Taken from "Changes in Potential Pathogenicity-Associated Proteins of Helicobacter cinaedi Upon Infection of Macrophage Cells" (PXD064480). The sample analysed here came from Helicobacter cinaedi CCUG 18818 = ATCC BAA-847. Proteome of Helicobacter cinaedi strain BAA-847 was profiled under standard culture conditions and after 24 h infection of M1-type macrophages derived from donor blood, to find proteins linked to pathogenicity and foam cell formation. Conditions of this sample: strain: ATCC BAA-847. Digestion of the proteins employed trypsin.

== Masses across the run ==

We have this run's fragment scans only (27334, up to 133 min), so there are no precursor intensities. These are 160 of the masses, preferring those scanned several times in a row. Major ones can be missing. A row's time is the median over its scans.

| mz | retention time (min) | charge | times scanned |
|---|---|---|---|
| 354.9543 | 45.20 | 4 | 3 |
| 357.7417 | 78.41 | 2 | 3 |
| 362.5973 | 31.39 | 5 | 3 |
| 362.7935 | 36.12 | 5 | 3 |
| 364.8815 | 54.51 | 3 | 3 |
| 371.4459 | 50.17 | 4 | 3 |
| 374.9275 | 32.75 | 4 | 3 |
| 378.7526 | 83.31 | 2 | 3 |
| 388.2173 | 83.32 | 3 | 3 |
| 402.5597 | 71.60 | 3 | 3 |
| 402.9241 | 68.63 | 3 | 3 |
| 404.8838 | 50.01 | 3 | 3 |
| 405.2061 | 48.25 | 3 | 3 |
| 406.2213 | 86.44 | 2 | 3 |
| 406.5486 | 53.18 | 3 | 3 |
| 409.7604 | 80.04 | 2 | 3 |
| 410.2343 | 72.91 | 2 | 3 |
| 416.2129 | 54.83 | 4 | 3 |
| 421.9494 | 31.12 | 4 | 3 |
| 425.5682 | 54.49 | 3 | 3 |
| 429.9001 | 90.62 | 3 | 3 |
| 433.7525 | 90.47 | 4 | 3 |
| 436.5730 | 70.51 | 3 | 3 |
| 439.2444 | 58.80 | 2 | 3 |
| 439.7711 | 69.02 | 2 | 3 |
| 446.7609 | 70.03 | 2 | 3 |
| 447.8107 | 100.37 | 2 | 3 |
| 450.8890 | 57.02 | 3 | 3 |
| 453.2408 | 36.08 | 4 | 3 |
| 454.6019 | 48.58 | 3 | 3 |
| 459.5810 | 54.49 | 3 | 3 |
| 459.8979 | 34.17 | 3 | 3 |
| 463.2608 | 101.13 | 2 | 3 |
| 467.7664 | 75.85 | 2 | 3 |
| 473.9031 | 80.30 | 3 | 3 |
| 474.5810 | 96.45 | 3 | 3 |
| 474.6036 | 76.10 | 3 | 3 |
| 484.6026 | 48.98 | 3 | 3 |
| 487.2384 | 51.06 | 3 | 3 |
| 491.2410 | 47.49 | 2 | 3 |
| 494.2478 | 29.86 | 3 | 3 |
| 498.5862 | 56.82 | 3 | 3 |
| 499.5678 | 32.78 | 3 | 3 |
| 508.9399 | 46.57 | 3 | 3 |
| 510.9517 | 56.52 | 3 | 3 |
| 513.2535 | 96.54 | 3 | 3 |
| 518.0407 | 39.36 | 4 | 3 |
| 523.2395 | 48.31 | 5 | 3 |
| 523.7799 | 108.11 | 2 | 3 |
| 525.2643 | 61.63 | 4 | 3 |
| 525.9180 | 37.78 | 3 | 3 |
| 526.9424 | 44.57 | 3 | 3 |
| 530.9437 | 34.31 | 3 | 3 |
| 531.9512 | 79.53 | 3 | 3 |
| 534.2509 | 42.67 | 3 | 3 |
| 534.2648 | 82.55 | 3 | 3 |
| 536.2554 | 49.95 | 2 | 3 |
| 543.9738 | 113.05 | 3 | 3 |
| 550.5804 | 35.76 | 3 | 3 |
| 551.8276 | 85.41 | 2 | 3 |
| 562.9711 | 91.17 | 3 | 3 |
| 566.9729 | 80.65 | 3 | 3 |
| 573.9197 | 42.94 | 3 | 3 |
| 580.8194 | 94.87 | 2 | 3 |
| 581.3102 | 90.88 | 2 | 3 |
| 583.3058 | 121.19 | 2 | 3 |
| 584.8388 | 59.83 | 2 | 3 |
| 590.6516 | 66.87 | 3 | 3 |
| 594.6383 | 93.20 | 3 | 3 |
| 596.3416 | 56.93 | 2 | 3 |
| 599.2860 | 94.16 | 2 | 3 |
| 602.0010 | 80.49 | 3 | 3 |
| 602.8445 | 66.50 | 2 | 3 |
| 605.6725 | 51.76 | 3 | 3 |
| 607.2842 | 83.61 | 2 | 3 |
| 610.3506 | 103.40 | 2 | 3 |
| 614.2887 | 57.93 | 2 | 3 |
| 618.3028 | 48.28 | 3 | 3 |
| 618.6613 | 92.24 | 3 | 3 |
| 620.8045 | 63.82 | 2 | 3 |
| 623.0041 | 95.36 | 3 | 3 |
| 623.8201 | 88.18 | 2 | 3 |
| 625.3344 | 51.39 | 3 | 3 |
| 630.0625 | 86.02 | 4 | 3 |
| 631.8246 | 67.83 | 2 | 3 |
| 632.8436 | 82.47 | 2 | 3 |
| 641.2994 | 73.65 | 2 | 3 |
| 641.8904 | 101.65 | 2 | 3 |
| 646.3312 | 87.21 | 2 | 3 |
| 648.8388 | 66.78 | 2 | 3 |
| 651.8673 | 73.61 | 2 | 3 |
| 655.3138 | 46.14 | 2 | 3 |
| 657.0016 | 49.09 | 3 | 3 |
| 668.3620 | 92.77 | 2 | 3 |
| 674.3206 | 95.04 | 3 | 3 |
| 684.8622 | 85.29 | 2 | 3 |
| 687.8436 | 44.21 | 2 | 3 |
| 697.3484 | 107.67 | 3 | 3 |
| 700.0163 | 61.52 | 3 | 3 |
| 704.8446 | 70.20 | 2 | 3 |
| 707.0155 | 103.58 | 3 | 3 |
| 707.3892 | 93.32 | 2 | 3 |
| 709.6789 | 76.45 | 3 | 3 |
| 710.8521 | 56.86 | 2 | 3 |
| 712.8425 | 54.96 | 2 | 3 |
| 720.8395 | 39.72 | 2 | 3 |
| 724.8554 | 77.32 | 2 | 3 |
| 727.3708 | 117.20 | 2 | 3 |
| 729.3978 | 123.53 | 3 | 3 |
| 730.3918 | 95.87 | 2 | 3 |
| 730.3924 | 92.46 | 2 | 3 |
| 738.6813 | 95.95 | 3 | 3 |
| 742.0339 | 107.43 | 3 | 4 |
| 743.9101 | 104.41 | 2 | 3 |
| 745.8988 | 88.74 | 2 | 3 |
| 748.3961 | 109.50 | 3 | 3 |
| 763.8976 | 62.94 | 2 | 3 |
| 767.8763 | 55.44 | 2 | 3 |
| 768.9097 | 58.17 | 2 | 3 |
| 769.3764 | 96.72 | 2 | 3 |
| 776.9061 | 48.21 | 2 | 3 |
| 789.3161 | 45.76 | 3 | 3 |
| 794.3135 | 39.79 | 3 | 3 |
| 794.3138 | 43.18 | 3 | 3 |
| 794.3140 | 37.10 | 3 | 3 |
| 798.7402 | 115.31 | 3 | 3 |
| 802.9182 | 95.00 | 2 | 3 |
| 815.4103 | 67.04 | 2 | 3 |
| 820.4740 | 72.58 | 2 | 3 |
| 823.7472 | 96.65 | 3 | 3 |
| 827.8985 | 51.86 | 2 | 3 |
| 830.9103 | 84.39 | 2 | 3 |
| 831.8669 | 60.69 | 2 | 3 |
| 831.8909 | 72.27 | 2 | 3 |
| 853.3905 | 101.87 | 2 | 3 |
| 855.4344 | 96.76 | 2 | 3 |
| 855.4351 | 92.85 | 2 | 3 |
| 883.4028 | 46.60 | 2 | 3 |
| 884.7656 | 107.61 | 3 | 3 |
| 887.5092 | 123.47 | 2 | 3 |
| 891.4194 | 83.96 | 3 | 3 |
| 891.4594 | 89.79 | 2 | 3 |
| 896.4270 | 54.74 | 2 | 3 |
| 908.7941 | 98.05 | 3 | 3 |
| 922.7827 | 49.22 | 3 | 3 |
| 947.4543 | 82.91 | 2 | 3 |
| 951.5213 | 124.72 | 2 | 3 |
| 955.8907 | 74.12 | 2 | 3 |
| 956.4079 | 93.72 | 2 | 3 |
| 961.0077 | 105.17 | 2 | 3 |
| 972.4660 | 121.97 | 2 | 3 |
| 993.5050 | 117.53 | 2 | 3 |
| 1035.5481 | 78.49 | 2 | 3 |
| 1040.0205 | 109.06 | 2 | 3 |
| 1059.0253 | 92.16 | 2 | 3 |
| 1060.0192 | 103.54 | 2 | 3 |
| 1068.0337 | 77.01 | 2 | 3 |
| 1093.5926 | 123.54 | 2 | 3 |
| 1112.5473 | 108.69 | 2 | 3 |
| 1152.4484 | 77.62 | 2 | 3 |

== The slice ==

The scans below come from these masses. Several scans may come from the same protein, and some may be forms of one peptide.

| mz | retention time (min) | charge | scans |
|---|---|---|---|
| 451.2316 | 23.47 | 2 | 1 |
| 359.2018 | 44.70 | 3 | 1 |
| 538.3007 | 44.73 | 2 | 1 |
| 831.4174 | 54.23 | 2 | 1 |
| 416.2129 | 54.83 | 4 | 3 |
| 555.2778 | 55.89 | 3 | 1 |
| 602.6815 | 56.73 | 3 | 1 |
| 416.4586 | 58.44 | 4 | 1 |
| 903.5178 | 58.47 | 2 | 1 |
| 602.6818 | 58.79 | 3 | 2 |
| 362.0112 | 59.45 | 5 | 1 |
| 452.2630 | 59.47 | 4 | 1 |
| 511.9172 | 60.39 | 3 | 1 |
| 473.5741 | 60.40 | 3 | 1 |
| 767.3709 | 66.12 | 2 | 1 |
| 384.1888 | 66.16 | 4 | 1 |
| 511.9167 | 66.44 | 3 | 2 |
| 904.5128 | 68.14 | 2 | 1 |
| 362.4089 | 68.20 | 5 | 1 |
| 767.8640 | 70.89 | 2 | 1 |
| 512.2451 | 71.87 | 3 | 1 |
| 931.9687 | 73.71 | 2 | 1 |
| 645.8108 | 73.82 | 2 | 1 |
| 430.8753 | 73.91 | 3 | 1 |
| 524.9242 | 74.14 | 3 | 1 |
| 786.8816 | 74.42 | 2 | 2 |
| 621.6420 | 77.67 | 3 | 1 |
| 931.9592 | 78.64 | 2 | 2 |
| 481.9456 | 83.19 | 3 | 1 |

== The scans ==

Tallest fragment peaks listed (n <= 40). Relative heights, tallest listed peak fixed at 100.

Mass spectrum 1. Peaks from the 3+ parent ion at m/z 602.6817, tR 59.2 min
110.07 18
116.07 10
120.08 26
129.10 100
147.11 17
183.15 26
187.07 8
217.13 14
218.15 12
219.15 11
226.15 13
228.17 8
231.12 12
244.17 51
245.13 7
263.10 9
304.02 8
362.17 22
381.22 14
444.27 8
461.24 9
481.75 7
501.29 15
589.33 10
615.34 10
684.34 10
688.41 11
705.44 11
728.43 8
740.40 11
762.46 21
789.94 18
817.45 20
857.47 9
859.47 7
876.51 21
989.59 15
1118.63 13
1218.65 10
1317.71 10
Candidate: KVVFDVELNGPVKHPK (confidence 0.99)
Source protein: YceI-like domain protein (HCBAA847_0086, A0AAI8QF86)
Fragment assignments:
- 147.11: y1
- 244.17: y2
- 381.22: y3
- 705.44: y6
- 762.46: y7
- 876.51: y8
- 989.59: y9
- 1118.63: y10
- 740.40: y13^2
- 789.94: y14^2
- 228.17: b2
- 589.33: b5
- 688.41: b6
- 817.45: b7
- 129.10: y1-18
- 226.15: y2-18
- 859.47: y8-17
- 263.10: int. FD
- 362.17: int. VFD
- 461.24: int. VVFD
- 110.07: imm(H)
- 120.08: imm(F)

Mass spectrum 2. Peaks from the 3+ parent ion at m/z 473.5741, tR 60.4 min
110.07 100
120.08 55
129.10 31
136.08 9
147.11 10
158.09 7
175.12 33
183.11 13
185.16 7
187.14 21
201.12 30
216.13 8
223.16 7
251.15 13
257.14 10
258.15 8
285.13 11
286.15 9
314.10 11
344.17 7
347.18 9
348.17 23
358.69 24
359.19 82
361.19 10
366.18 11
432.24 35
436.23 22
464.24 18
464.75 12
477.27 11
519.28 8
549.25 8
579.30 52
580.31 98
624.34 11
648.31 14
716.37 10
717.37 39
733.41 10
Candidate: HLNAPDFFDSKK (confidence 0.99)
Source protein: YceI-like domain protein (HCBAA847_0086, A0AAI8QF86)
Fragment assignments:
- 147.11: y1
- 477.27: y4
- 624.34: y5
- 251.15: b2
- 436.23: b4
- 648.31: b6
- 129.10: y1-18
- 347.18: b3-18
- 348.17: b3-17
- 223.16: a2
- 110.07: imm(H)
- 120.08: imm(F)
Probable co-eluting peptide: EVHFAWR [z=2] - y1 175.12, b3 366.18, y3 432.24, y4 579.30, y5 716.37

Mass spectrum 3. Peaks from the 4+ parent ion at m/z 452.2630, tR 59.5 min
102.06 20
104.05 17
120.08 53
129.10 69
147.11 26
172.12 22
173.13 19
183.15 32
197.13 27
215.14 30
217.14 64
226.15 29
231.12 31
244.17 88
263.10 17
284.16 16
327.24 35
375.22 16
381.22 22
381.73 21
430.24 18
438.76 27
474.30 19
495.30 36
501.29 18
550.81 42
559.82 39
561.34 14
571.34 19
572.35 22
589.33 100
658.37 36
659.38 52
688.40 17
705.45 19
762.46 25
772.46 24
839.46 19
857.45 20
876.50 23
Same neutral mass as scan 1, at another charge and at about the same time. Recurring here: that scan's b5, b6, y1, y2, y3, y6, y7 and y8.
Candidate: KVVFDVELNGPVKHPK (confidence 0.99)
Source protein: YceI-like domain protein (HCBAA847_0086, A0AAI8QF86)
Fragment assignments:
- 147.11: y1
- 244.17: y2
- 381.22: y3
- 705.45: y6
- 762.46: y7
- 381.73: y7^2
- 876.50: y8
- 438.76: y8^2
- 495.30: y9^2
- 559.82: y10^2
- 327.24: b3
- 474.30: b4
- 589.33: b5
- 688.40: b6
- 129.10: y1-18
- 226.15: y2-18
- 430.24: y8-17^2
- 550.81: y10-18^2
- 561.34: a5
- 197.13: int. PV
- 263.10: int. FD
- 102.06: imm(E)
- 120.08: imm(F)

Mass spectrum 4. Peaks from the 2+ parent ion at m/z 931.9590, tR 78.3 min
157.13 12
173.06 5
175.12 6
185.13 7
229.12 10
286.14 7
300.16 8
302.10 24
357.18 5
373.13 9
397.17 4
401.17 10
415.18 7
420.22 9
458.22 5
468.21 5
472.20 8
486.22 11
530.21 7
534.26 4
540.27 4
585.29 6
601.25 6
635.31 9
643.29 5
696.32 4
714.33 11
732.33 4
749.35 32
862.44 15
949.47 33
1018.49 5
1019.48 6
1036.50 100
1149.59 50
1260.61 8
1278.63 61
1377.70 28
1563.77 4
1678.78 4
Candidate: ALN[Deamidated]GEVEISSINTNSSAR (confidence 0.99)
Source protein: YceI-like domain protein (HCBAA847_0086, A0AAI8QF86)
Fragment assignments:
- 175.12: y1
- 420.22: y4
- 534.26: y5
- 635.31: y6
- 749.35: y7
- 862.44: y8
- 949.47: y9
- 1036.50: y10
- 1149.59: y11
- 1278.63: y12
- 1377.70: y13
- 1563.77: y15
- 1678.78: y16
- 185.13: b2
- 300.16: b3
- 357.18: b4
- 486.22: b5
- 585.29: b6
- 714.33: b7
- 732.33: y7-17
- 1018.49: y10-18
- 1019.48: y10-17
- 1260.61: y12-18
- 468.21: b5-18
- 696.32: b7-18
- 157.13: a2
- 458.22: a5
- 173.06: int. N[Deamidated]G
- 229.12: int. LN[Deamidated]
- 286.14: int. LN[Deamidated]G
- 302.10: int. N[Deamidated]GE
- 401.17: int. N[Deamidated]GEV
- 415.18: int. LN[Deamidated]GE

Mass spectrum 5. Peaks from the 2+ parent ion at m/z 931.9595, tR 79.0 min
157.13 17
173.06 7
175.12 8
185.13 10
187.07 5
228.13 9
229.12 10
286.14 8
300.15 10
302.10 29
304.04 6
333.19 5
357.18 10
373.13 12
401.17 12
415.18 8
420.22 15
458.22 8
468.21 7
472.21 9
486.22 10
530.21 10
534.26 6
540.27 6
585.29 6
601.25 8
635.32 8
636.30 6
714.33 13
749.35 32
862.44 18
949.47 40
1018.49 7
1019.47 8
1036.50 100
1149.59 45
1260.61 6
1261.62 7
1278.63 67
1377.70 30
The same precursor as scan 4. Recurring here: scan 4's y6, y7, y8, y9, y10, y11, y12 and y13.
Candidate: ALN[Deamidated]GEVEISSINTNSSAR (confidence 0.99)
Source protein: YceI-like domain protein (HCBAA847_0086, A0AAI8QF86)
Fragment assignments:
- 175.12: y1
- 333.19: y3
- 420.22: y4
- 534.26: y5
- 635.32: y6
- 749.35: y7
- 862.44: y8
- 949.47: y9
- 1036.50: y10
- 1149.59: y11
- 1278.63: y12
- 1377.70: y13
- 185.13: b2
- 300.15: b3
- 357.18: b4
- 486.22: b5
- 585.29: b6
- 714.33: b7
- 1018.49: y10-18
- 1019.47: y10-17
- 1260.61: y12-18
- 468.21: b5-18
- 157.13: a2
- 458.22: a5
- 173.06: int. N[Deamidated]G
- 187.07: int. GE
- 228.13: int. IN
- 229.12: int. LN[Deamidated]
- 286.14: int. LN[Deamidated]G
- 302.10: int. N[Deamidated]GE
- 401.17: int. N[Deamidated]GEV
- 415.18: int. LN[Deamidated]GE
- 1261.62: y12-18 isotope

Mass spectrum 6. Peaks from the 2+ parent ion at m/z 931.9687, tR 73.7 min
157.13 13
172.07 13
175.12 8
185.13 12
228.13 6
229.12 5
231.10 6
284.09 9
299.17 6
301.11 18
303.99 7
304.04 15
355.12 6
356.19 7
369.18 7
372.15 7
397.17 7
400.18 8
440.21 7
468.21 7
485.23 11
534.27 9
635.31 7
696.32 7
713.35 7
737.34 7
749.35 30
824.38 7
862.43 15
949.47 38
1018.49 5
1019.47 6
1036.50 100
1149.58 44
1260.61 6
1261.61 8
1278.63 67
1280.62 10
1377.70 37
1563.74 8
Candidate: ALNGEVEISSINTNSSAR isolated at M+1 (confidence 0.99)
Source protein: YceI-like domain protein (HCBAA847_0086, A0AAI8QF86)
Fragment assignments:
- 175.12: y1
- 534.27: y5
- 635.31: y6
- 749.35: y7
- 862.43: y8
- 949.47: y9
- 1036.50: y10
- 1149.58: y11
- 1278.63: y12
- 1377.70: y13
- 1563.74: y15
- 185.13: b2
- 299.17: b3
- 356.19: b4
- 485.23: b5
- 713.35: b7
- 1018.49: y10-18
- 1019.47: y10-17
- 1260.61: y12-18
- 1261.61: y12-17
- 468.21: b5-17
- 696.32: b7-17
- 157.13: a2
- 172.07: int. NG
- 228.13: int. LN
- 229.12: int. EV
- 301.11: int. NGE
- 400.18: int. NGEV

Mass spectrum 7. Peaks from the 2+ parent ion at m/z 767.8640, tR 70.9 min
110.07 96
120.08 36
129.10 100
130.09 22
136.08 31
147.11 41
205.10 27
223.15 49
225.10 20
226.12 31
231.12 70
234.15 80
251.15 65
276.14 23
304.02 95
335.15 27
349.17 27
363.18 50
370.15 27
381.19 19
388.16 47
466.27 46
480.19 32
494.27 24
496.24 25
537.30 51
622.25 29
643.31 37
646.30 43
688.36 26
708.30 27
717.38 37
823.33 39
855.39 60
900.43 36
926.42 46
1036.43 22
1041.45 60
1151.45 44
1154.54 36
Candidate: DKHLN[Deamidated]APDFFDSK (confidence 0.99)
Source protein: YceI-like domain protein (HCBAA847_0086, A0AAI8QF86)
Fragment assignments:
- 147.11: y1
- 234.15: y2
- 349.17: y3
- 496.24: y4
- 643.31: y5
- 855.39: y7
- 926.42: y8
- 1041.45: y9
- 1154.54: y10
- 646.30: y11^2
- 381.19: b3
- 494.27: b4
- 129.10: y1-18
- 130.09: y1-17
- 226.12: b2-18
- 363.18: b3-18
- 223.15: int. HL-28
- 251.15: int. HL
- 622.25: int. PDFFD
- 110.07: imm(H)
- 120.08: imm(F)

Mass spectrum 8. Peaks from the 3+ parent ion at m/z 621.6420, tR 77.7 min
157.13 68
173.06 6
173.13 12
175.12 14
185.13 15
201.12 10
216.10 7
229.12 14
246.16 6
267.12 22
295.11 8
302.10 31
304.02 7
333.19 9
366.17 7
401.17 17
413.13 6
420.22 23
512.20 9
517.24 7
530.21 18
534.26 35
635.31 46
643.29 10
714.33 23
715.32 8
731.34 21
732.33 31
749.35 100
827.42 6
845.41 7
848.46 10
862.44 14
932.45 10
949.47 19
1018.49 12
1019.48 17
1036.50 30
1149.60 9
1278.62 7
Same neutral mass as scan 5, at another charge. The peaks in common include that scan's y5, y6, y7, y8, y9, y10, y11 and y12.
Candidate: ALN[Deamidated]GEVEISSINTNSSAR (confidence 0.95)
Source protein: YceI-like domain protein (HCBAA847_0086, A0AAI8QF86)
Fragment assignments:
- 175.12: y1
- 246.16: y2
- 333.19: y3
- 420.22: y4
- 534.26: y5
- 635.31: y6
- 749.35: y7
- 862.44: y8
- 949.47: y9
- 1036.50: y10
- 1149.60: y11
- 1278.62: y12
- 185.13: b2
- 714.33: b7
- 827.42: b8
- 517.24: y5-17
- 731.34: y7-18
- 732.33: y7-17
- 366.17: y7-18^2
- 845.41: y8-17
- 932.45: y9-17
- 1018.49: y10-18
- 1019.48: y10-17
- 157.13: a2
- 173.06: int. N[Deamidated]G
- 173.13: int. IS-28
- 201.12: int. IS
- 216.10: int. NT
- 229.12: int. LN[Deamidated]
- 302.10: int. N[Deamidated]GE
- 401.17: int. N[Deamidated]GEV

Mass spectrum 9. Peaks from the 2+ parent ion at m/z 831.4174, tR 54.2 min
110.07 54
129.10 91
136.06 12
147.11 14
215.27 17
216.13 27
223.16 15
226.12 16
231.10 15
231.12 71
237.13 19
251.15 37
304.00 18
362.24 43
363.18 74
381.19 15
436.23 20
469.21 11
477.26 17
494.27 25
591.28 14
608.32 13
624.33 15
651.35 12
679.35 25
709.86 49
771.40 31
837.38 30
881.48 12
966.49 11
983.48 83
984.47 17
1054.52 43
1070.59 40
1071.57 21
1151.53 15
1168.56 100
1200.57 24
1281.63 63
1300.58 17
Relative to scan 2, this peptide measures about 243.12 Da heavier. Shared peaks include that scan's y1, y4 and y5. Moved by the same mass: that scan's b2 to 494.27 (b4 here), b4 to 679.35 (b6 here).
Candidate: DKHLNAPDFFDSKK (confidence 0.99)
Source protein: YceI-like domain protein (HCBAA847_0086, A0AAI8QF86)
Fragment assignments:
- 147.11: y1
- 362.24: y3
- 477.26: y4
- 624.33: y5
- 771.40: y6
- 983.48: y8
- 1054.52: y9
- 1168.56: y10
- 1281.63: y11
- 709.86: y12^2
- 381.19: b3
- 494.27: b4
- 608.32: b5
- 679.35: b6
- 1300.58: b11
- 129.10: y1-18
- 1151.53: y10-17
- 226.12: b2-18
- 363.18: b3-18
- 591.28: b5-17
- 216.13: a2
- 223.16: int. HL-28
- 251.15: int. HL
- 110.07: imm(H)

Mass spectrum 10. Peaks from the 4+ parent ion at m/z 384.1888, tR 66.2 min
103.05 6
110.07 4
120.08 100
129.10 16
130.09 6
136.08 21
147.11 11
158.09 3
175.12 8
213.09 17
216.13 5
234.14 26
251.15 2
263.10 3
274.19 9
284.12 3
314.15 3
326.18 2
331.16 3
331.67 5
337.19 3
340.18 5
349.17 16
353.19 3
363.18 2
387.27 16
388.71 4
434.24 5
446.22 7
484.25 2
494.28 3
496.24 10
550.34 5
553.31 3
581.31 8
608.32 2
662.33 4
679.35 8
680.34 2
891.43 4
Compared with scan 7, the neutral mass is about 0.99 Da lighter. Shared peaks include scan 7's b4, y1, y2, y3 and y4.
Candidate: DKHLNAPDFFDSK (confidence 0.99)
Source protein: YceI-like domain protein (HCBAA847_0086, A0AAI8QF86)
Fragment assignments:
- 147.11: y1
- 234.14: y2
- 349.17: y3
- 496.24: y4
- 494.28: b4
- 608.32: b5
- 679.35: b6
- 340.18: b6^2
- 388.71: b7^2
- 891.43: b8
- 446.22: b8^2
- 129.10: y1-18
- 130.09: y1-17
- 331.16: y3-18
- 363.18: b3-18
- 662.33: b6-17
- 331.67: b6-17^2
- 216.13: a2
- 213.09: int. PD
- 251.15: int. HL
- 263.10: int. DF
- 284.12: int. APD
- 110.07: imm(H)
- 120.08: imm(F)

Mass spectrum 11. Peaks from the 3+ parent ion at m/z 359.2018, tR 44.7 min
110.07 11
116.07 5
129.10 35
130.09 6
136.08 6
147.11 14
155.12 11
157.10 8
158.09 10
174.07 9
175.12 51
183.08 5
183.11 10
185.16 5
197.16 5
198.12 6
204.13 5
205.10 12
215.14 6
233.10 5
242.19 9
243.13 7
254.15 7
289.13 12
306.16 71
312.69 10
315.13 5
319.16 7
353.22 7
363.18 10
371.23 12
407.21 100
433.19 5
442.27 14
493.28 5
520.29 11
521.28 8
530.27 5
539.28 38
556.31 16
Candidate: KLEANITMR (confidence 0.99)
Source protein: YceI-like domain protein (HCBAA847_0086, A0AAI8QF86)
Fragment assignments:
- 175.12: y1
- 306.16: y2
- 407.21: y3
- 520.29: y4
- 242.19: b2
- 371.23: b3
- 442.27: b4
- 556.31: b5
- 158.09: y1-17
- 289.13: y2-17
- 353.22: b3-18
- 539.28: b5-17
- 205.10: int. TM-28
- 215.14: int. IT
- 233.10: int. TM
- 243.13: int. LE
- 315.13: int. EAN

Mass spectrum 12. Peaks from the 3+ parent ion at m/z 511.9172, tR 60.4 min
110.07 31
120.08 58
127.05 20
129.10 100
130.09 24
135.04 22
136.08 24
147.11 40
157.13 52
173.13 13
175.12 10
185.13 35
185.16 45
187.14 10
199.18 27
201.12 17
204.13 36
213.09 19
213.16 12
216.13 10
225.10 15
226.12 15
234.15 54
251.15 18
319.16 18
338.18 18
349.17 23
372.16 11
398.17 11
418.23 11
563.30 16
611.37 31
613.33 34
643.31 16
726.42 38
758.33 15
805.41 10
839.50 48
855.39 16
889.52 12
Same neutral mass as scan 10, in a different charge state, but 6 min earlier. Recurring here: that scan's y1, y2 and y3.
Candidate: DKHLNAPDFFDSK (confidence 0.99)
Source protein: YceI-like domain protein (HCBAA847_0086, A0AAI8QF86)
Fragment assignments:
- 147.11: y1
- 234.15: y2
- 349.17: y3
- 643.31: y5
- 758.33: y6
- 855.39: y7
- 129.10: y1-18
- 130.09: y1-17
- 226.12: b2-18
- 216.13: a2
- 398.17: int. NAPD
- 110.07: imm(H)
- 120.08: imm(F)

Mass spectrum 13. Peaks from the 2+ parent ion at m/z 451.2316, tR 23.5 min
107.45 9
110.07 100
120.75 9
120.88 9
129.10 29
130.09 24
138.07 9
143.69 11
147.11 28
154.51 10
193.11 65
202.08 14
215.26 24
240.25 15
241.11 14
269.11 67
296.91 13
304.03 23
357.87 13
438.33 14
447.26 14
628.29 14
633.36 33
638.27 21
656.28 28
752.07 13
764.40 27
Candidate: HMSVSNVK (confidence 0.99)
Source protein: YceI-like domain protein (HCBAA847_0086, A0AAI8QF86)
Fragment assignments:
- 147.11: y1
- 447.26: y4
- 633.36: y6
- 764.40: y7
- 269.11: b2
- 656.28: b6
- 129.10: y1-18
- 130.09: y1-17
- 638.27: b6-18
- 241.11: a2
- 628.29: a6
- 202.08: int. SN
- 110.07: imm(H)

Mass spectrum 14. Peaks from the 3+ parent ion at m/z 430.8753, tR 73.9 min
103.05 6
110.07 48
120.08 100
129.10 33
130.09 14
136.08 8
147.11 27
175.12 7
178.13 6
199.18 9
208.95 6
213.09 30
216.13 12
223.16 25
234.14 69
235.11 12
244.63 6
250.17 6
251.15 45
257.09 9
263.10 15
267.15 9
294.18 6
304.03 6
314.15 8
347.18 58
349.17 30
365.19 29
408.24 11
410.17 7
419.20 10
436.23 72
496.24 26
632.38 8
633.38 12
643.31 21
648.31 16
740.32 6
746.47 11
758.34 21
Relative to scan 2, this peptide measures about 128.10 Da lighter. Recurring here: scan 2's b2, b4, b6 and y1. Shifted by that mass: that scan's y4 to 349.17 (y3 here), y5 to 496.24 (y4 here).
Candidate: HLNAPDFFDSK (confidence 0.99)
Source protein: YceI-like domain protein (HCBAA847_0086, A0AAI8QF86)
Fragment assignments:
- 147.11: y1
- 234.14: y2
- 349.17: y3
- 496.24: y4
- 643.31: y5
- 758.34: y6
- 251.15: b2
- 365.19: b3
- 436.23: b4
- 267.15: b5^2
- 648.31: b6
- 129.10: y1-18
- 130.09: y1-17
- 216.13: y2-18
- 740.32: y6-18
- 347.18: b3-18
- 419.20: b4-17
- 223.16: a2
- 408.24: a4
- 213.09: int. PD
- 235.11: int. DF-28
- 263.10: int. DF
- 410.17: int. DFF
- 110.07: imm(H)
- 120.08: imm(F)

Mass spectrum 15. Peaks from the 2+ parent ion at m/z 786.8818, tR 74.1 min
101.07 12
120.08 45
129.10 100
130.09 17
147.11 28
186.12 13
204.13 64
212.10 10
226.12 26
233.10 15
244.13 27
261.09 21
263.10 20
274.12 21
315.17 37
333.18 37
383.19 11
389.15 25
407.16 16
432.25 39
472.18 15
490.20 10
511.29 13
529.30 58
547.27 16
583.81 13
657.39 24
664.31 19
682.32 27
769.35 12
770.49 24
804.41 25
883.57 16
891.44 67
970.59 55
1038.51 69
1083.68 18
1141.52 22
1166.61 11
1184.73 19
Candidate: GSFDKFSGSLDVEGK (confidence 0.99)
Source protein: YceI-like domain protein (HCBAA847_0086, A0AAI8QF86)
Fragment assignments:
- 147.11: y1
- 204.13: y2
- 333.18: y3
- 432.25: y4
- 547.27: y5
- 804.41: y8
- 891.44: y9
- 1038.51: y10
- 1166.61: y11
- 583.81: y11^2
- 407.16: b4
- 682.32: b6
- 769.35: b7
- 1141.52: b11
- 129.10: y1-18
- 130.09: y1-17
- 186.12: y2-18
- 315.17: y3-18
- 274.12: b3-18
- 389.15: b4-18
- 664.31: b6-18
- 244.13: int. DK
- 263.10: int. FD
- 120.08: imm(F)
Probable co-eluting peptide: MEQTLSIIKPDAVK [z=2] - b2 261.09, b4 490.20, y5 529.30, y6 657.39, y8 883.57, y9 970.59, y10 1083.68, y11 1184.73

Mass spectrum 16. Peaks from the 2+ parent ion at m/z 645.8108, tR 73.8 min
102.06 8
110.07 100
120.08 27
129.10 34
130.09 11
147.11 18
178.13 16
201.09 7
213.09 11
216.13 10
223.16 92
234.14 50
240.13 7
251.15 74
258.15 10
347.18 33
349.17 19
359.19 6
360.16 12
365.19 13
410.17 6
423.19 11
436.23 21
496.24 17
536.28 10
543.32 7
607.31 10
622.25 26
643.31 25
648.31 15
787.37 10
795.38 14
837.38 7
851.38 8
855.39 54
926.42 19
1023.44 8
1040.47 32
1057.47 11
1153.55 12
The same neutral mass as scan 14, in a different charge state and at about the same time. Recurring here: that scan's b3, b4, b6, y1, y2, y3, y4 and y5.
Candidate: HLNAPDFFDSK (confidence 0.99)
Source protein: YceI-like domain protein (HCBAA847_0086, A0AAI8QF86)
Fragment assignments:
- 147.11: y1
- 234.14: y2
- 349.17: y3
- 496.24: y4
- 643.31: y5
- 855.39: y7
- 926.42: y8
- 1040.47: y9
- 1153.55: y10
- 251.15: b2
- 365.19: b3
- 436.23: b4
- 648.31: b6
- 795.38: b7
- 1057.47: b9
- 129.10: y1-18
- 130.09: y1-17
- 216.13: y2-18
- 837.38: y7-18
- 1023.44: y9-17
- 347.18: b3-18
- 223.16: a2
- 213.09: int. PD
- 360.16: int. PDF
- 410.17: int. DFF
- 622.25: int. PDFFD
- 110.07: imm(H)
- 120.08: imm(F)

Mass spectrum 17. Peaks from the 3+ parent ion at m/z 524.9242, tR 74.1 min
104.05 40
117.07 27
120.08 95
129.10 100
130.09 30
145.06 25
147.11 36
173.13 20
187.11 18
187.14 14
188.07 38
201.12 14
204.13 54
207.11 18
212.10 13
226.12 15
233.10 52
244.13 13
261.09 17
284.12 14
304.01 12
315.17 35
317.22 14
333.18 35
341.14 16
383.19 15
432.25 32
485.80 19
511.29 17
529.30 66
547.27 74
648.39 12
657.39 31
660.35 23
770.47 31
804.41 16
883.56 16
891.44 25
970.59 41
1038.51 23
The same neutral mass as scan 15, in a different charge state and at about the same time. The peaks in common include scan 15's y1, y2, y3, y4, y5, y8, y9 and y10.
Candidate: GSFDKFSGSLDVEGK (confidence 0.99)
Source protein: YceI-like domain protein (HCBAA847_0086, A0AAI8QF86)
Fragment assignments:
- 147.11: y1
- 204.13: y2
- 333.18: y3
- 432.25: y4
- 547.27: y5
- 660.35: y6
- 804.41: y8
- 891.44: y9
- 1038.51: y10
- 145.06: b2
- 129.10: y1-18
- 130.09: y1-17
- 187.11: y2-17
- 315.17: y3-18
- 117.07: a2
- 173.13: int. SL-28
- 201.12: int. SL
- 244.13: int. DK
- 120.08: imm(F)
Probable co-eluting peptide: MEQTLSIIKPDAVK [z=3] - b2 261.09, y3 317.22, y5 529.30, y6 657.39, y7 770.47, y8 883.56, y9 970.59

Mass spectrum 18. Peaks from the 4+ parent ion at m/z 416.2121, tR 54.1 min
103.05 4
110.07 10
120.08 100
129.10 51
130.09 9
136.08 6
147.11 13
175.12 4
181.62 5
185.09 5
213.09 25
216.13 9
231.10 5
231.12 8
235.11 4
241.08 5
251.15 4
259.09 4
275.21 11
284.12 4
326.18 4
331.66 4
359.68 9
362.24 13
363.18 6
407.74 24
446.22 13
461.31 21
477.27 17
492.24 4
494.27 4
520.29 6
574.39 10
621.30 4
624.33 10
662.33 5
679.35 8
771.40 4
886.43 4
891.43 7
The same neutral mass as scan 9, at another charge and at about the same time. Recurring here: scan 9's b4, b6, y1, y3, y4, y5 and y6.
Candidate: DKHLNAPDFFDSKK (confidence 0.99)
Source protein: YceI-like domain protein (HCBAA847_0086, A0AAI8QF86)
Fragment assignments:
- 147.11: y1
- 275.21: y2
- 362.24: y3
- 181.62: y3^2
- 477.27: y4
- 624.33: y5
- 771.40: y6
- 886.43: y7
- 492.24: y8^2
- 494.27: b4
- 679.35: b6
- 891.43: b8
- 446.22: b8^2
- 129.10: y1-18
- 130.09: y1-17
- 363.18: b3-18
- 662.33: b6-17
- 331.66: b6-17^2
- 216.13: a2
- 185.09: int. PD-28
- 213.09: int. PD
- 251.15: int. HL
- 284.12: int. APD
- 110.07: imm(H)
- 120.08: imm(F)

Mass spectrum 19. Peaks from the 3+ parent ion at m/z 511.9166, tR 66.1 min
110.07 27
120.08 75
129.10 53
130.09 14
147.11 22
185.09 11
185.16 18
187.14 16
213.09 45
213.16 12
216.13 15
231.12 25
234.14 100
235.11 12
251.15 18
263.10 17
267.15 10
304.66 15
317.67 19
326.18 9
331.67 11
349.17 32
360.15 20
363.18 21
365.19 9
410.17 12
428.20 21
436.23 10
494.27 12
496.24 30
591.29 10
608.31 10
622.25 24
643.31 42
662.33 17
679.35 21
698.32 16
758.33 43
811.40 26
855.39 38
The same precursor as scan 12, but 6 min later. Shared peaks include scan 12's y1, y2, y3, y5, y6 and y7.
Candidate: DKHLNAPDFFDSK (confidence 0.99)
Source protein: YceI-like domain protein (HCBAA847_0086, A0AAI8QF86)
Fragment assignments:
- 147.11: y1
- 234.14: y2
- 349.17: y3
- 496.24: y4
- 643.31: y5
- 758.33: y6
- 855.39: y7
- 428.20: y7^2
- 494.27: b4
- 608.31: b5
- 304.66: b5^2
- 679.35: b6
- 129.10: y1-18
- 130.09: y1-17
- 363.18: b3-18
- 591.29: b5-17
- 662.33: b6-17
- 331.67: b6-17^2
- 216.13: a2
- 185.09: int. PD-28
- 213.09: int. PD
- 235.11: int. DF-28
- 251.15: int. HL
- 263.10: int. DF
- 360.15: int. PDF
- 365.19: int. HLN
- 410.17: int. DFF
- 436.23: int. HLNA
- 622.25: int. PDFFD
- 110.07: imm(H)
- 120.08: imm(F)

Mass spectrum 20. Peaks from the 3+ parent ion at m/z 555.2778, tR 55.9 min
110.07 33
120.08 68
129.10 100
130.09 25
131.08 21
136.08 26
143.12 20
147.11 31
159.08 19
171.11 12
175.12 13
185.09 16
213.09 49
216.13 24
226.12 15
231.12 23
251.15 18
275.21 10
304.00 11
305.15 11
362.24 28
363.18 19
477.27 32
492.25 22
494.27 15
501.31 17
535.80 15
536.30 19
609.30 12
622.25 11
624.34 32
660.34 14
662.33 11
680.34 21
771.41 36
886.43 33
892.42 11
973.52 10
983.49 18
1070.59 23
Candidate: DKHLN[Deamidated]APDFFDSKK isolated at M+1 (confidence 0.90)
Source protein: YceI-like domain protein (HCBAA847_0086, A0AAI8QF86)
Fragment assignments:
- 147.11: y1
- 275.21: y2
- 362.24: y3
- 477.27: y4
- 624.34: y5
- 771.41: y6
- 886.43: y7
- 983.49: y8
- 492.25: y8^2
- 494.27: b4
- 609.30: b5
- 305.15: b5^2
- 680.34: b6
- 892.42: b8
- 129.10: y1-18
- 130.09: y1-17
- 226.12: b2-18
- 363.18: b3-18
- 662.33: b6-18
- 216.13: a2
- 185.09: int. PD-28
- 213.09: int. PD
- 251.15: int. HL
- 110.07: imm(H)
- 120.08: imm(F)

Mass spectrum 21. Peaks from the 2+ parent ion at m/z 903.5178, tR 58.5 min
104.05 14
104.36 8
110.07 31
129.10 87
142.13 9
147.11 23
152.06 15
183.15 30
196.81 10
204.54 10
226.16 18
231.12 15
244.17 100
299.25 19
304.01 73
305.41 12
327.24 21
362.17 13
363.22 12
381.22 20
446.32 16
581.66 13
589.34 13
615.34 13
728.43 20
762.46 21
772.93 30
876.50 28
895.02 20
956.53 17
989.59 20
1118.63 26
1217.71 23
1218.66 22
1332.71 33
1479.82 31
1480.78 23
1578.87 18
Same neutral mass as scan 3, at another charge. Shared peaks include that scan's b3, b5, y1, y2, y3, y7 and y8.
Candidate: KVVFDVELNGPVKHPK (confidence 0.99)
Source protein: YceI-like domain protein (HCBAA847_0086, A0AAI8QF86)
Fragment assignments:
- 147.11: y1
- 244.17: y2
- 381.22: y3
- 762.46: y7
- 876.50: y8
- 989.59: y9
- 1118.63: y10
- 1217.71: y11
- 1332.71: y12
- 1479.82: y13
- 1578.87: y14
- 327.24: b3
- 589.34: b5
- 129.10: y1-18
- 226.16: y2-18
- 772.93: b14-18^2
- 299.25: a3
- 895.02: prec-17^2
- 362.17: int. VFD
- 110.07: imm(H)

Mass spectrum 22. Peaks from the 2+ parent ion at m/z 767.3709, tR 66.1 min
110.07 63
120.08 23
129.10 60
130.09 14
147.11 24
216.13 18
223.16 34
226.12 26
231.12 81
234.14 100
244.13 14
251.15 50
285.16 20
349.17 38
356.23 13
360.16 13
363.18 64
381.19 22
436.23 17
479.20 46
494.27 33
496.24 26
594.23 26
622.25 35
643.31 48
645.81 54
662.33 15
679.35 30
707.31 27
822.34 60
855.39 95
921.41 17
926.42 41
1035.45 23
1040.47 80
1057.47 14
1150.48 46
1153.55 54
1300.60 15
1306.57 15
The same neutral mass as scan 19, at another charge and at about the same time. The peaks in common include scan 19's b4, b6, y1, y2, y3, y4, y5 and y7.
Candidate: DKHLNAPDFFDSK (confidence 0.99)
Source protein: YceI-like domain protein (HCBAA847_0086, A0AAI8QF86)
Fragment assignments:
- 147.11: y1
- 234.14: y2
- 349.17: y3
- 496.24: y4
- 643.31: y5
- 855.39: y7
- 926.42: y8
- 1040.47: y9
- 1153.55: y10
- 645.81: y11^2
- 244.13: b2
- 381.19: b3
- 494.27: b4
- 679.35: b6
- 1300.60: b11
- 129.10: y1-18
- 130.09: y1-17
- 226.12: b2-18
- 363.18: b3-18
- 662.33: b6-17
- 216.13: a2
- 223.16: int. HL-28
- 251.15: int. HL
- 360.16: int. PDF
- 436.23: int. HLNA
- 622.25: int. PDFFD
- 110.07: imm(H)
- 120.08: imm(F)
Probable co-eluting peptide: AGVGVDNVDIDGC[Carbamidomethyl]SR [z=2] - b4 285.16, y4 479.20, y5 594.23, y6 707.31, y7 822.34, y8 921.41, y9 1035.45, y10 1150.48, y12 1306.57

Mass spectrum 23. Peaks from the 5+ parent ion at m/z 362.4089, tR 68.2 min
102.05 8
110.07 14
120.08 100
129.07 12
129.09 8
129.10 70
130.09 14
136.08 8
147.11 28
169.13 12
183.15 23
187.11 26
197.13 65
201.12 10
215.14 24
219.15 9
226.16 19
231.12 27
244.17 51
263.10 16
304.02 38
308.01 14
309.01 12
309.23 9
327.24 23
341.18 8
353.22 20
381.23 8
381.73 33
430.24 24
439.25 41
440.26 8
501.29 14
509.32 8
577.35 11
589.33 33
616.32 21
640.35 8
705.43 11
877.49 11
Candidate: KVVFDVELN[Deamidated]GPVKHPK isolated at M+1 (confidence 0.90)
Source protein: YceI-like domain protein (HCBAA847_0086, A0AAI8QF86)
Fragment assignments:
- 147.11: y1
- 244.17: y2
- 381.23: y3
- 509.32: y4
- 353.22: y6^2
- 381.73: y7^2
- 877.49: y8
- 439.25: y8^2
- 327.24: b3
- 589.33: b5
- 129.10: y1-18
- 130.09: y1-17
- 226.16: y2-18
- 309.23: b3-18
- 169.13: int. PV-28
- 197.13: int. PV
- 263.10: int. FD
- 102.05: imm(E)
- 110.07: imm(H)
- 120.08: imm(F)

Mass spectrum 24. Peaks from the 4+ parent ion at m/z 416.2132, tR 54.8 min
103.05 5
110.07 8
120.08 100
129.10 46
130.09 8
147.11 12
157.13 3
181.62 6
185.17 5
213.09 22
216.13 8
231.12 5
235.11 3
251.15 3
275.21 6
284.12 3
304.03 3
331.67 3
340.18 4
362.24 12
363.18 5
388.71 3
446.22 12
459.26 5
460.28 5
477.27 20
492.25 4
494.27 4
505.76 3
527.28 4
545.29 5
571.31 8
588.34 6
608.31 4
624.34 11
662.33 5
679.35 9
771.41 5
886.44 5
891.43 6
Same neutral mass as scan 9, in a different charge state. Shared peaks include scan 9's b4, b5, b6, y1, y3, y4, y5 and y6.
Candidate: DKHLNAPDFFDSKK (confidence 0.99)
Source protein: YceI-like domain protein (HCBAA847_0086, A0AAI8QF86)
Fragment assignments:
- 147.11: y1
- 275.21: y2
- 362.24: y3
- 181.62: y3^2
- 477.27: y4
- 624.34: y5
- 771.41: y6
- 886.44: y7
- 492.25: y8^2
- 494.27: b4
- 608.31: b5
- 679.35: b6
- 340.18: b6^2
- 388.71: b7^2
- 891.43: b8
- 446.22: b8^2
- 129.10: y1-18
- 130.09: y1-17
- 459.26: y4-18
- 363.18: b3-18
- 662.33: b6-17
- 331.67: b6-17^2
- 216.13: a2
- 213.09: int. PD
- 251.15: int. HL
- 284.12: int. APD
- 110.07: imm(H)
- 120.08: imm(F)

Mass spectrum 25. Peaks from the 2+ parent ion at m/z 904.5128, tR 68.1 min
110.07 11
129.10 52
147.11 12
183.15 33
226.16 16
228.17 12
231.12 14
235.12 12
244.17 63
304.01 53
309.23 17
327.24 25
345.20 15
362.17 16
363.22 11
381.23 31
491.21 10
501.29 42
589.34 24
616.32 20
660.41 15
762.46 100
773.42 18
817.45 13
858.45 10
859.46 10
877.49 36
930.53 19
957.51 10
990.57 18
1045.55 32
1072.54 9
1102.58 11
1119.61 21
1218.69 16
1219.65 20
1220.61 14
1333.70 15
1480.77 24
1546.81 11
Candidate: KVVFDVELN[Deamidated]GPVKHPK isolated at M+1 (confidence 0.90)
Source protein: YceI-like domain protein (HCBAA847_0086, A0AAI8QF86)
Fragment assignments:
- 147.11: y1
- 244.17: y2
- 381.23: y3
- 762.46: y7
- 877.49: y8
- 990.57: y9
- 1119.61: y10
- 1218.69: y11
- 1333.70: y12
- 1480.77: y13
- 228.17: b2
- 327.24: b3
- 589.34: b5
- 817.45: b7
- 930.53: b8
- 1045.55: b9
- 1102.58: b10
- 129.10: y1-18
- 226.16: y2-18
- 363.22: y3-18
- 309.23: b3-18
- 1546.81: b14-17
- 773.42: b14-18^2
- 235.12: int. HP
- 362.17: int. VFD
- 491.21: int. FDVE
- 110.07: imm(H)

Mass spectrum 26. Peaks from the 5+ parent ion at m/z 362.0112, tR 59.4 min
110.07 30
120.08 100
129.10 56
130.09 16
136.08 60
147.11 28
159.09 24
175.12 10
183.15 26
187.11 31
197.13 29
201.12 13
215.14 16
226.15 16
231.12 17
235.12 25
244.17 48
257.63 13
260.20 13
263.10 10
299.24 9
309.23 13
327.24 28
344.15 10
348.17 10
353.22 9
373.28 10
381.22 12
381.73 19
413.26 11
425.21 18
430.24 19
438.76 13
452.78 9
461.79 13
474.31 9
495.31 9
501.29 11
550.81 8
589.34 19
Same neutral mass as scan 21, in a different charge state. The peaks in common include scan 21's b3, b5, y1, y2 and y3.
Candidate: KVVFDVELNGPVKHPK (confidence 0.99)
Source protein: YceI-like domain protein (HCBAA847_0086, A0AAI8QF86)
Fragment assignments:
- 147.11: y1
- 244.17: y2
- 381.22: y3
- 353.22: y6^2
- 381.73: y7^2
- 438.76: y8^2
- 327.24: b3
- 474.31: b4
- 589.34: b5
- 129.10: y1-18
- 130.09: y1-17
- 226.15: y2-18
- 430.24: y8-17^2
- 550.81: y10-18^2
- 309.23: b3-18
- 299.24: a3
- 197.13: int. PV
- 235.12: int. HP
- 263.10: int. FD
- 344.15: int. DVE
- 110.07: imm(H)
- 120.08: imm(F)

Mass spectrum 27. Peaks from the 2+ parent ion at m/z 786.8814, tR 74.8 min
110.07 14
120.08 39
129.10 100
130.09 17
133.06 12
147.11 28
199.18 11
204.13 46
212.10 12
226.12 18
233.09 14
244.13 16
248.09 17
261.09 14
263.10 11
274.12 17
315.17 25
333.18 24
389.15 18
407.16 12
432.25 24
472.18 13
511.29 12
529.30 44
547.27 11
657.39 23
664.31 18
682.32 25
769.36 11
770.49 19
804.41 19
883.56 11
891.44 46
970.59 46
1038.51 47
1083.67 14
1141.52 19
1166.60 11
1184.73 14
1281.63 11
Same precursor as scan 15. The peaks in common include scan 15's y2, y3, y4, y5, y8, y9, y10 and y11.
Candidate: GSFDKFSGSLDVEGK (confidence 0.99)
Source protein: YceI-like domain protein (HCBAA847_0086, A0AAI8QF86)
Fragment assignments:
- 147.11: y1
- 204.13: y2
- 333.18: y3
- 432.25: y4
- 547.27: y5
- 804.41: y8
- 891.44: y9
- 1038.51: y10
- 1166.60: y11
- 1281.63: y12
- 407.16: b4
- 682.32: b6
- 769.36: b7
- 1141.52: b11
- 129.10: y1-18
- 130.09: y1-17
- 315.17: y3-18
- 274.12: b3-18
- 389.15: b4-18
- 664.31: b6-18
- 244.13: int. DK
- 263.10: int. FD
- 120.08: imm(F)
Probable co-eluting peptide: MEQTLSIIKPDAVK [z=2] - b2 261.09, y5 529.30, y6 657.39, y8 883.56, y9 970.59, y10 1083.67, y11 1184.73

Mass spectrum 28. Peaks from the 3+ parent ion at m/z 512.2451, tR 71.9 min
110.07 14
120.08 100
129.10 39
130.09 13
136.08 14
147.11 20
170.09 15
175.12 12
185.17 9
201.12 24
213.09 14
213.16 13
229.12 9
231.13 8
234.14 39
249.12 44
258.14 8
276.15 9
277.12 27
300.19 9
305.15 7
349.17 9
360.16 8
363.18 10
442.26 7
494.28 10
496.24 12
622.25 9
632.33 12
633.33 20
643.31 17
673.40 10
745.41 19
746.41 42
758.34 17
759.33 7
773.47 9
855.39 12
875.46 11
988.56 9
The same neutral mass as scan 7, at another charge. Shared peaks include that scan's y1, y2, y3, y4, y5 and y7.
Candidate: DKHLN[Deamidated]APDFFDSK (confidence 0.98)
Source protein: YceI-like domain protein (HCBAA847_0086, A0AAI8QF86)
Fragment assignments:
- 147.11: y1
- 234.14: y2
- 349.17: y3
- 496.24: y4
- 643.31: y5
- 758.34: y6
- 855.39: y7
- 305.15: b5^2
- 129.10: y1-18
- 130.09: y1-17
- 363.18: b3-18
- 201.12: int. LN[Deamidated]-28
- 213.09: int. PD
- 229.12: int. LN[Deamidated]
- 360.16: int. PDF
- 622.25: int. PDFFD
- 110.07: imm(H)
- 120.08: imm(F)

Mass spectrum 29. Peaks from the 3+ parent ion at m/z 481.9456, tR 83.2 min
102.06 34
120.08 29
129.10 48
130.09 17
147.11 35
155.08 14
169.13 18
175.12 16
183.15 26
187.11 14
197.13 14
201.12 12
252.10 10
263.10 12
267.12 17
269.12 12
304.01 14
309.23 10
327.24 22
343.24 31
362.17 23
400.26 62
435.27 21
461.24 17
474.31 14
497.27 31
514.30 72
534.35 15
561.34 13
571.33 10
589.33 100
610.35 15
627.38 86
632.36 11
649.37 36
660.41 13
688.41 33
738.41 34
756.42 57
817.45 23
Compared with scan 26, the neutral mass is about 362.20 Da lighter. The peaks in common include scan 26's b3, b4, b5 and y1.
Candidate: KVVFDVELNGPVK (confidence 0.99)
Source protein: YceI-like domain protein (HCBAA847_0086, A0AAI8QF86)
Fragment assignments:
- 147.11: y1
- 343.24: y3
- 400.26: y4
- 514.30: y5
- 627.38: y6
- 756.42: y7
- 327.24: b3
- 474.31: b4
- 589.33: b5
- 688.41: b6
- 817.45: b7
- 129.10: y1-18
- 130.09: y1-17
- 497.27: y5-17
- 610.35: y6-17
- 738.41: y7-18
- 309.23: b3-18
- 561.34: a5
- 660.41: a6
- 155.08: int. GP
- 169.13: int. PV-28
- 197.13: int. PV
- 263.10: int. FD
- 269.12: int. NGP
- 362.17: int. VFD
- 461.24: int. VVFD
- 102.06: imm(E)
- 120.08: imm(F)

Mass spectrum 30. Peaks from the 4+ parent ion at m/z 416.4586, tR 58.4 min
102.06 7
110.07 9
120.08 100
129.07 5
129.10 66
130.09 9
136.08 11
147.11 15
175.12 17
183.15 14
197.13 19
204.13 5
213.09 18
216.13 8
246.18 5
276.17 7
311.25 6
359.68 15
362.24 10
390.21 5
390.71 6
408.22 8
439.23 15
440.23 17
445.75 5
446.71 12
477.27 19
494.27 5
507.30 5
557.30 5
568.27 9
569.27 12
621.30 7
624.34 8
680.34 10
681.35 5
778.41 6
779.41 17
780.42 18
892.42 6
Against scan 24, the neutral mass is about 0.98 Da heavier. Recurring here: that scan's b4, y1, y3, y4 and y5. Moved by the same mass, divided by the ion's charge: scan 24's b6 to 680.34, b8 to 892.42, b8^2 to 446.71.
Candidate: DKHLN[Deamidated]APDFFDSKK (confidence 0.95)
Source protein: YceI-like domain protein (HCBAA847_0086, A0AAI8QF86)
Fragment assignments:
- 147.11: y1
- 362.24: y3
- 477.27: y4
- 624.34: y5
- 494.27: b4
- 680.34: b6
- 892.42: b8
- 446.71: b8^2
- 129.10: y1-18
- 130.09: y1-17
- 216.13: a2
- 110.07: imm(H)
- 120.08: imm(F)

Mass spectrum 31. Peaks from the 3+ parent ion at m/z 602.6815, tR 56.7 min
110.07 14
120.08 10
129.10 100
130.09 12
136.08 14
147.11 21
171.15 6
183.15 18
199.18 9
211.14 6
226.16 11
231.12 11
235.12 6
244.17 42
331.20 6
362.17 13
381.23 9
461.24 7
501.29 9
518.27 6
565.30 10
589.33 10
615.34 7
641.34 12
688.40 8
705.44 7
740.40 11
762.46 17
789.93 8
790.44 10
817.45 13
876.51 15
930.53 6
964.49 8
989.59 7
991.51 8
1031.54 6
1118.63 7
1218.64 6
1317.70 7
Same neutral mass as scan 3, in a different charge state, but 3 min earlier. The peaks in common include that scan's b5, b6, y1, y2, y3, y6, y7 and y8.
Candidate: KVVFDVELNGPVKHPK (confidence 0.99)
Source protein: YceI-like domain protein (HCBAA847_0086, A0AAI8QF86)
Fragment assignments:
- 147.11: y1
- 244.17: y2
- 381.23: y3
- 705.44: y6
- 762.46: y7
- 876.51: y8
- 989.59: y9
- 1118.63: y10
- 740.40: y13^2
- 789.93: y14^2
- 589.33: b5
- 688.40: b6
- 817.45: b7
- 930.53: b8
- 129.10: y1-18
- 130.09: y1-17
- 226.16: y2-18
- 211.14: b2-17
- 235.12: int. HP
- 362.17: int. VFD
- 461.24: int. VVFD
- 110.07: imm(H)
- 120.08: imm(F)
- 790.44: y14^2 isotope

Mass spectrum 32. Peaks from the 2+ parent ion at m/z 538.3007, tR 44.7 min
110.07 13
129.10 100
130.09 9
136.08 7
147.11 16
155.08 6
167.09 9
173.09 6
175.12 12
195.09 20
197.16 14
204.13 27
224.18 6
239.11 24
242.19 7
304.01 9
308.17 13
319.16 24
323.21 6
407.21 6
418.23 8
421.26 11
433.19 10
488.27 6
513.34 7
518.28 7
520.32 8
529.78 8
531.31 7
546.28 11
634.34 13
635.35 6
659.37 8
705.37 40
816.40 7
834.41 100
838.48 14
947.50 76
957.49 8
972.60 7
Same neutral mass as scan 11, at another charge and at about the same time. Recurring here: that scan's b2, y1 and y3.
Candidate: KLEANITMR (confidence 0.99)
Source protein: YceI-like domain protein (HCBAA847_0086, A0AAI8QF86)
Fragment assignments:
- 175.12: y1
- 407.21: y3
- 634.34: y5
- 705.37: y6
- 834.41: y7
- 947.50: y8
- 242.19: b2
- 816.40: y7-18
- 224.18: b2-18
- 529.78: prec-17^2

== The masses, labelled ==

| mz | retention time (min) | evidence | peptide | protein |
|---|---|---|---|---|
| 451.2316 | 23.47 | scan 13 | HMSVSNVK | YceI-like domain protein (A0AAI8QF86) |
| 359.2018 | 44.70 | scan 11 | KLEANITMR | YceI-like domain protein (A0AAI8QF86) |
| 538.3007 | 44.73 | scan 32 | KLEANITMR | YceI-like domain protein (A0AAI8QF86) |
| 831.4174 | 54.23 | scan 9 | DKHLNAPDFFDSKK | YceI-like domain protein (A0AAI8QF86) |
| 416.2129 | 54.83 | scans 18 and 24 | DKHLNAPDFFDSKK | YceI-like domain protein (A0AAI8QF86) |
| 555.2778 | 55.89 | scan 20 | DKHLN[Deamidated]APDFFDSKK isolated at M+1 | YceI-like domain protein (A0AAI8QF86) |
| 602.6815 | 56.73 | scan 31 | KVVFDVELNGPVKHPK | YceI-like domain protein (A0AAI8QF86) |
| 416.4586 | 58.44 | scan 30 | DKHLN[Deamidated]APDFFDSKK | YceI-like domain protein (A0AAI8QF86) |
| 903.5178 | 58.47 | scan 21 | KVVFDVELNGPVKHPK | YceI-like domain protein (A0AAI8QF86) |
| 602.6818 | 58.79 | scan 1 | KVVFDVELNGPVKHPK | YceI-like domain protein (A0AAI8QF86) |
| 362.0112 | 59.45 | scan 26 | KVVFDVELNGPVKHPK | YceI-like domain protein (A0AAI8QF86) |
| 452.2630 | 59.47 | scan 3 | KVVFDVELNGPVKHPK | YceI-like domain protein (A0AAI8QF86) |
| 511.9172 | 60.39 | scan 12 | DKHLNAPDFFDSK | YceI-like domain protein (A0AAI8QF86) |
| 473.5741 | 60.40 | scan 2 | HLNAPDFFDSKK | YceI-like domain protein (A0AAI8QF86) |
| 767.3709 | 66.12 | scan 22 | DKHLNAPDFFDSK | YceI-like domain protein (A0AAI8QF86) |
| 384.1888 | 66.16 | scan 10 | DKHLNAPDFFDSK | YceI-like domain protein (A0AAI8QF86) |
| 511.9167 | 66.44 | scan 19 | DKHLNAPDFFDSK | YceI-like domain protein (A0AAI8QF86) |
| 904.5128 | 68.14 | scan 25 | KVVFDVELN[Deamidated]GPVKHPK isolated at M+1 | YceI-like domain protein (A0AAI8QF86) |
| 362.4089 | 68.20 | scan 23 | KVVFDVELN[Deamidated]GPVKHPK isolated at M+1 | YceI-like domain protein (A0AAI8QF86) |
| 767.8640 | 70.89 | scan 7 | DKHLN[Deamidated]APDFFDSK | YceI-like domain protein (A0AAI8QF86) |
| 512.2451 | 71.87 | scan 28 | DKHLN[Deamidated]APDFFDSK | YceI-like domain protein (A0AAI8QF86) |
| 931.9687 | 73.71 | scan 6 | ALNGEVEISSINTNSSAR isolated at M+1 | YceI-like domain protein (A0AAI8QF86) |
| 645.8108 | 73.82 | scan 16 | HLNAPDFFDSK | YceI-like domain protein (A0AAI8QF86) |
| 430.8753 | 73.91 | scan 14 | HLNAPDFFDSK | YceI-like domain protein (A0AAI8QF86) |
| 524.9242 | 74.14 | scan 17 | GSFDKFSGSLDVEGK | YceI-like domain protein (A0AAI8QF86) |
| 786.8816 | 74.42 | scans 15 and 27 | GSFDKFSGSLDVEGK | YceI-like domain protein (A0AAI8QF86) |
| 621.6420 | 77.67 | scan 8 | ALN[Deamidated]GEVEISSINTNSSAR | YceI-like domain protein (A0AAI8QF86) |
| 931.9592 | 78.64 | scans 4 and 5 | ALN[Deamidated]GEVEISSINTNSSAR | YceI-like domain protein (A0AAI8QF86) |
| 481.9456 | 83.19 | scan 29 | KVVFDVELNGPVK | YceI-like domain protein (A0AAI8QF86) |

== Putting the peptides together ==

- Scans 1, 2, 3, 4, 5, 6, 7, 8, 9, 10, 11, 12, 13, 14, 15, 16, 17, 18, 19, 20, 21, 22, 23, 24, 25, 26, 27, 28, 29, 30, 31 and 32: 10 peptides of YceI-like domain protein (HCBAA847_0086, A0AAI8QF86). These scans cover residues 38-60, 64-95, 110-118 and 123-138 of its 183 residues.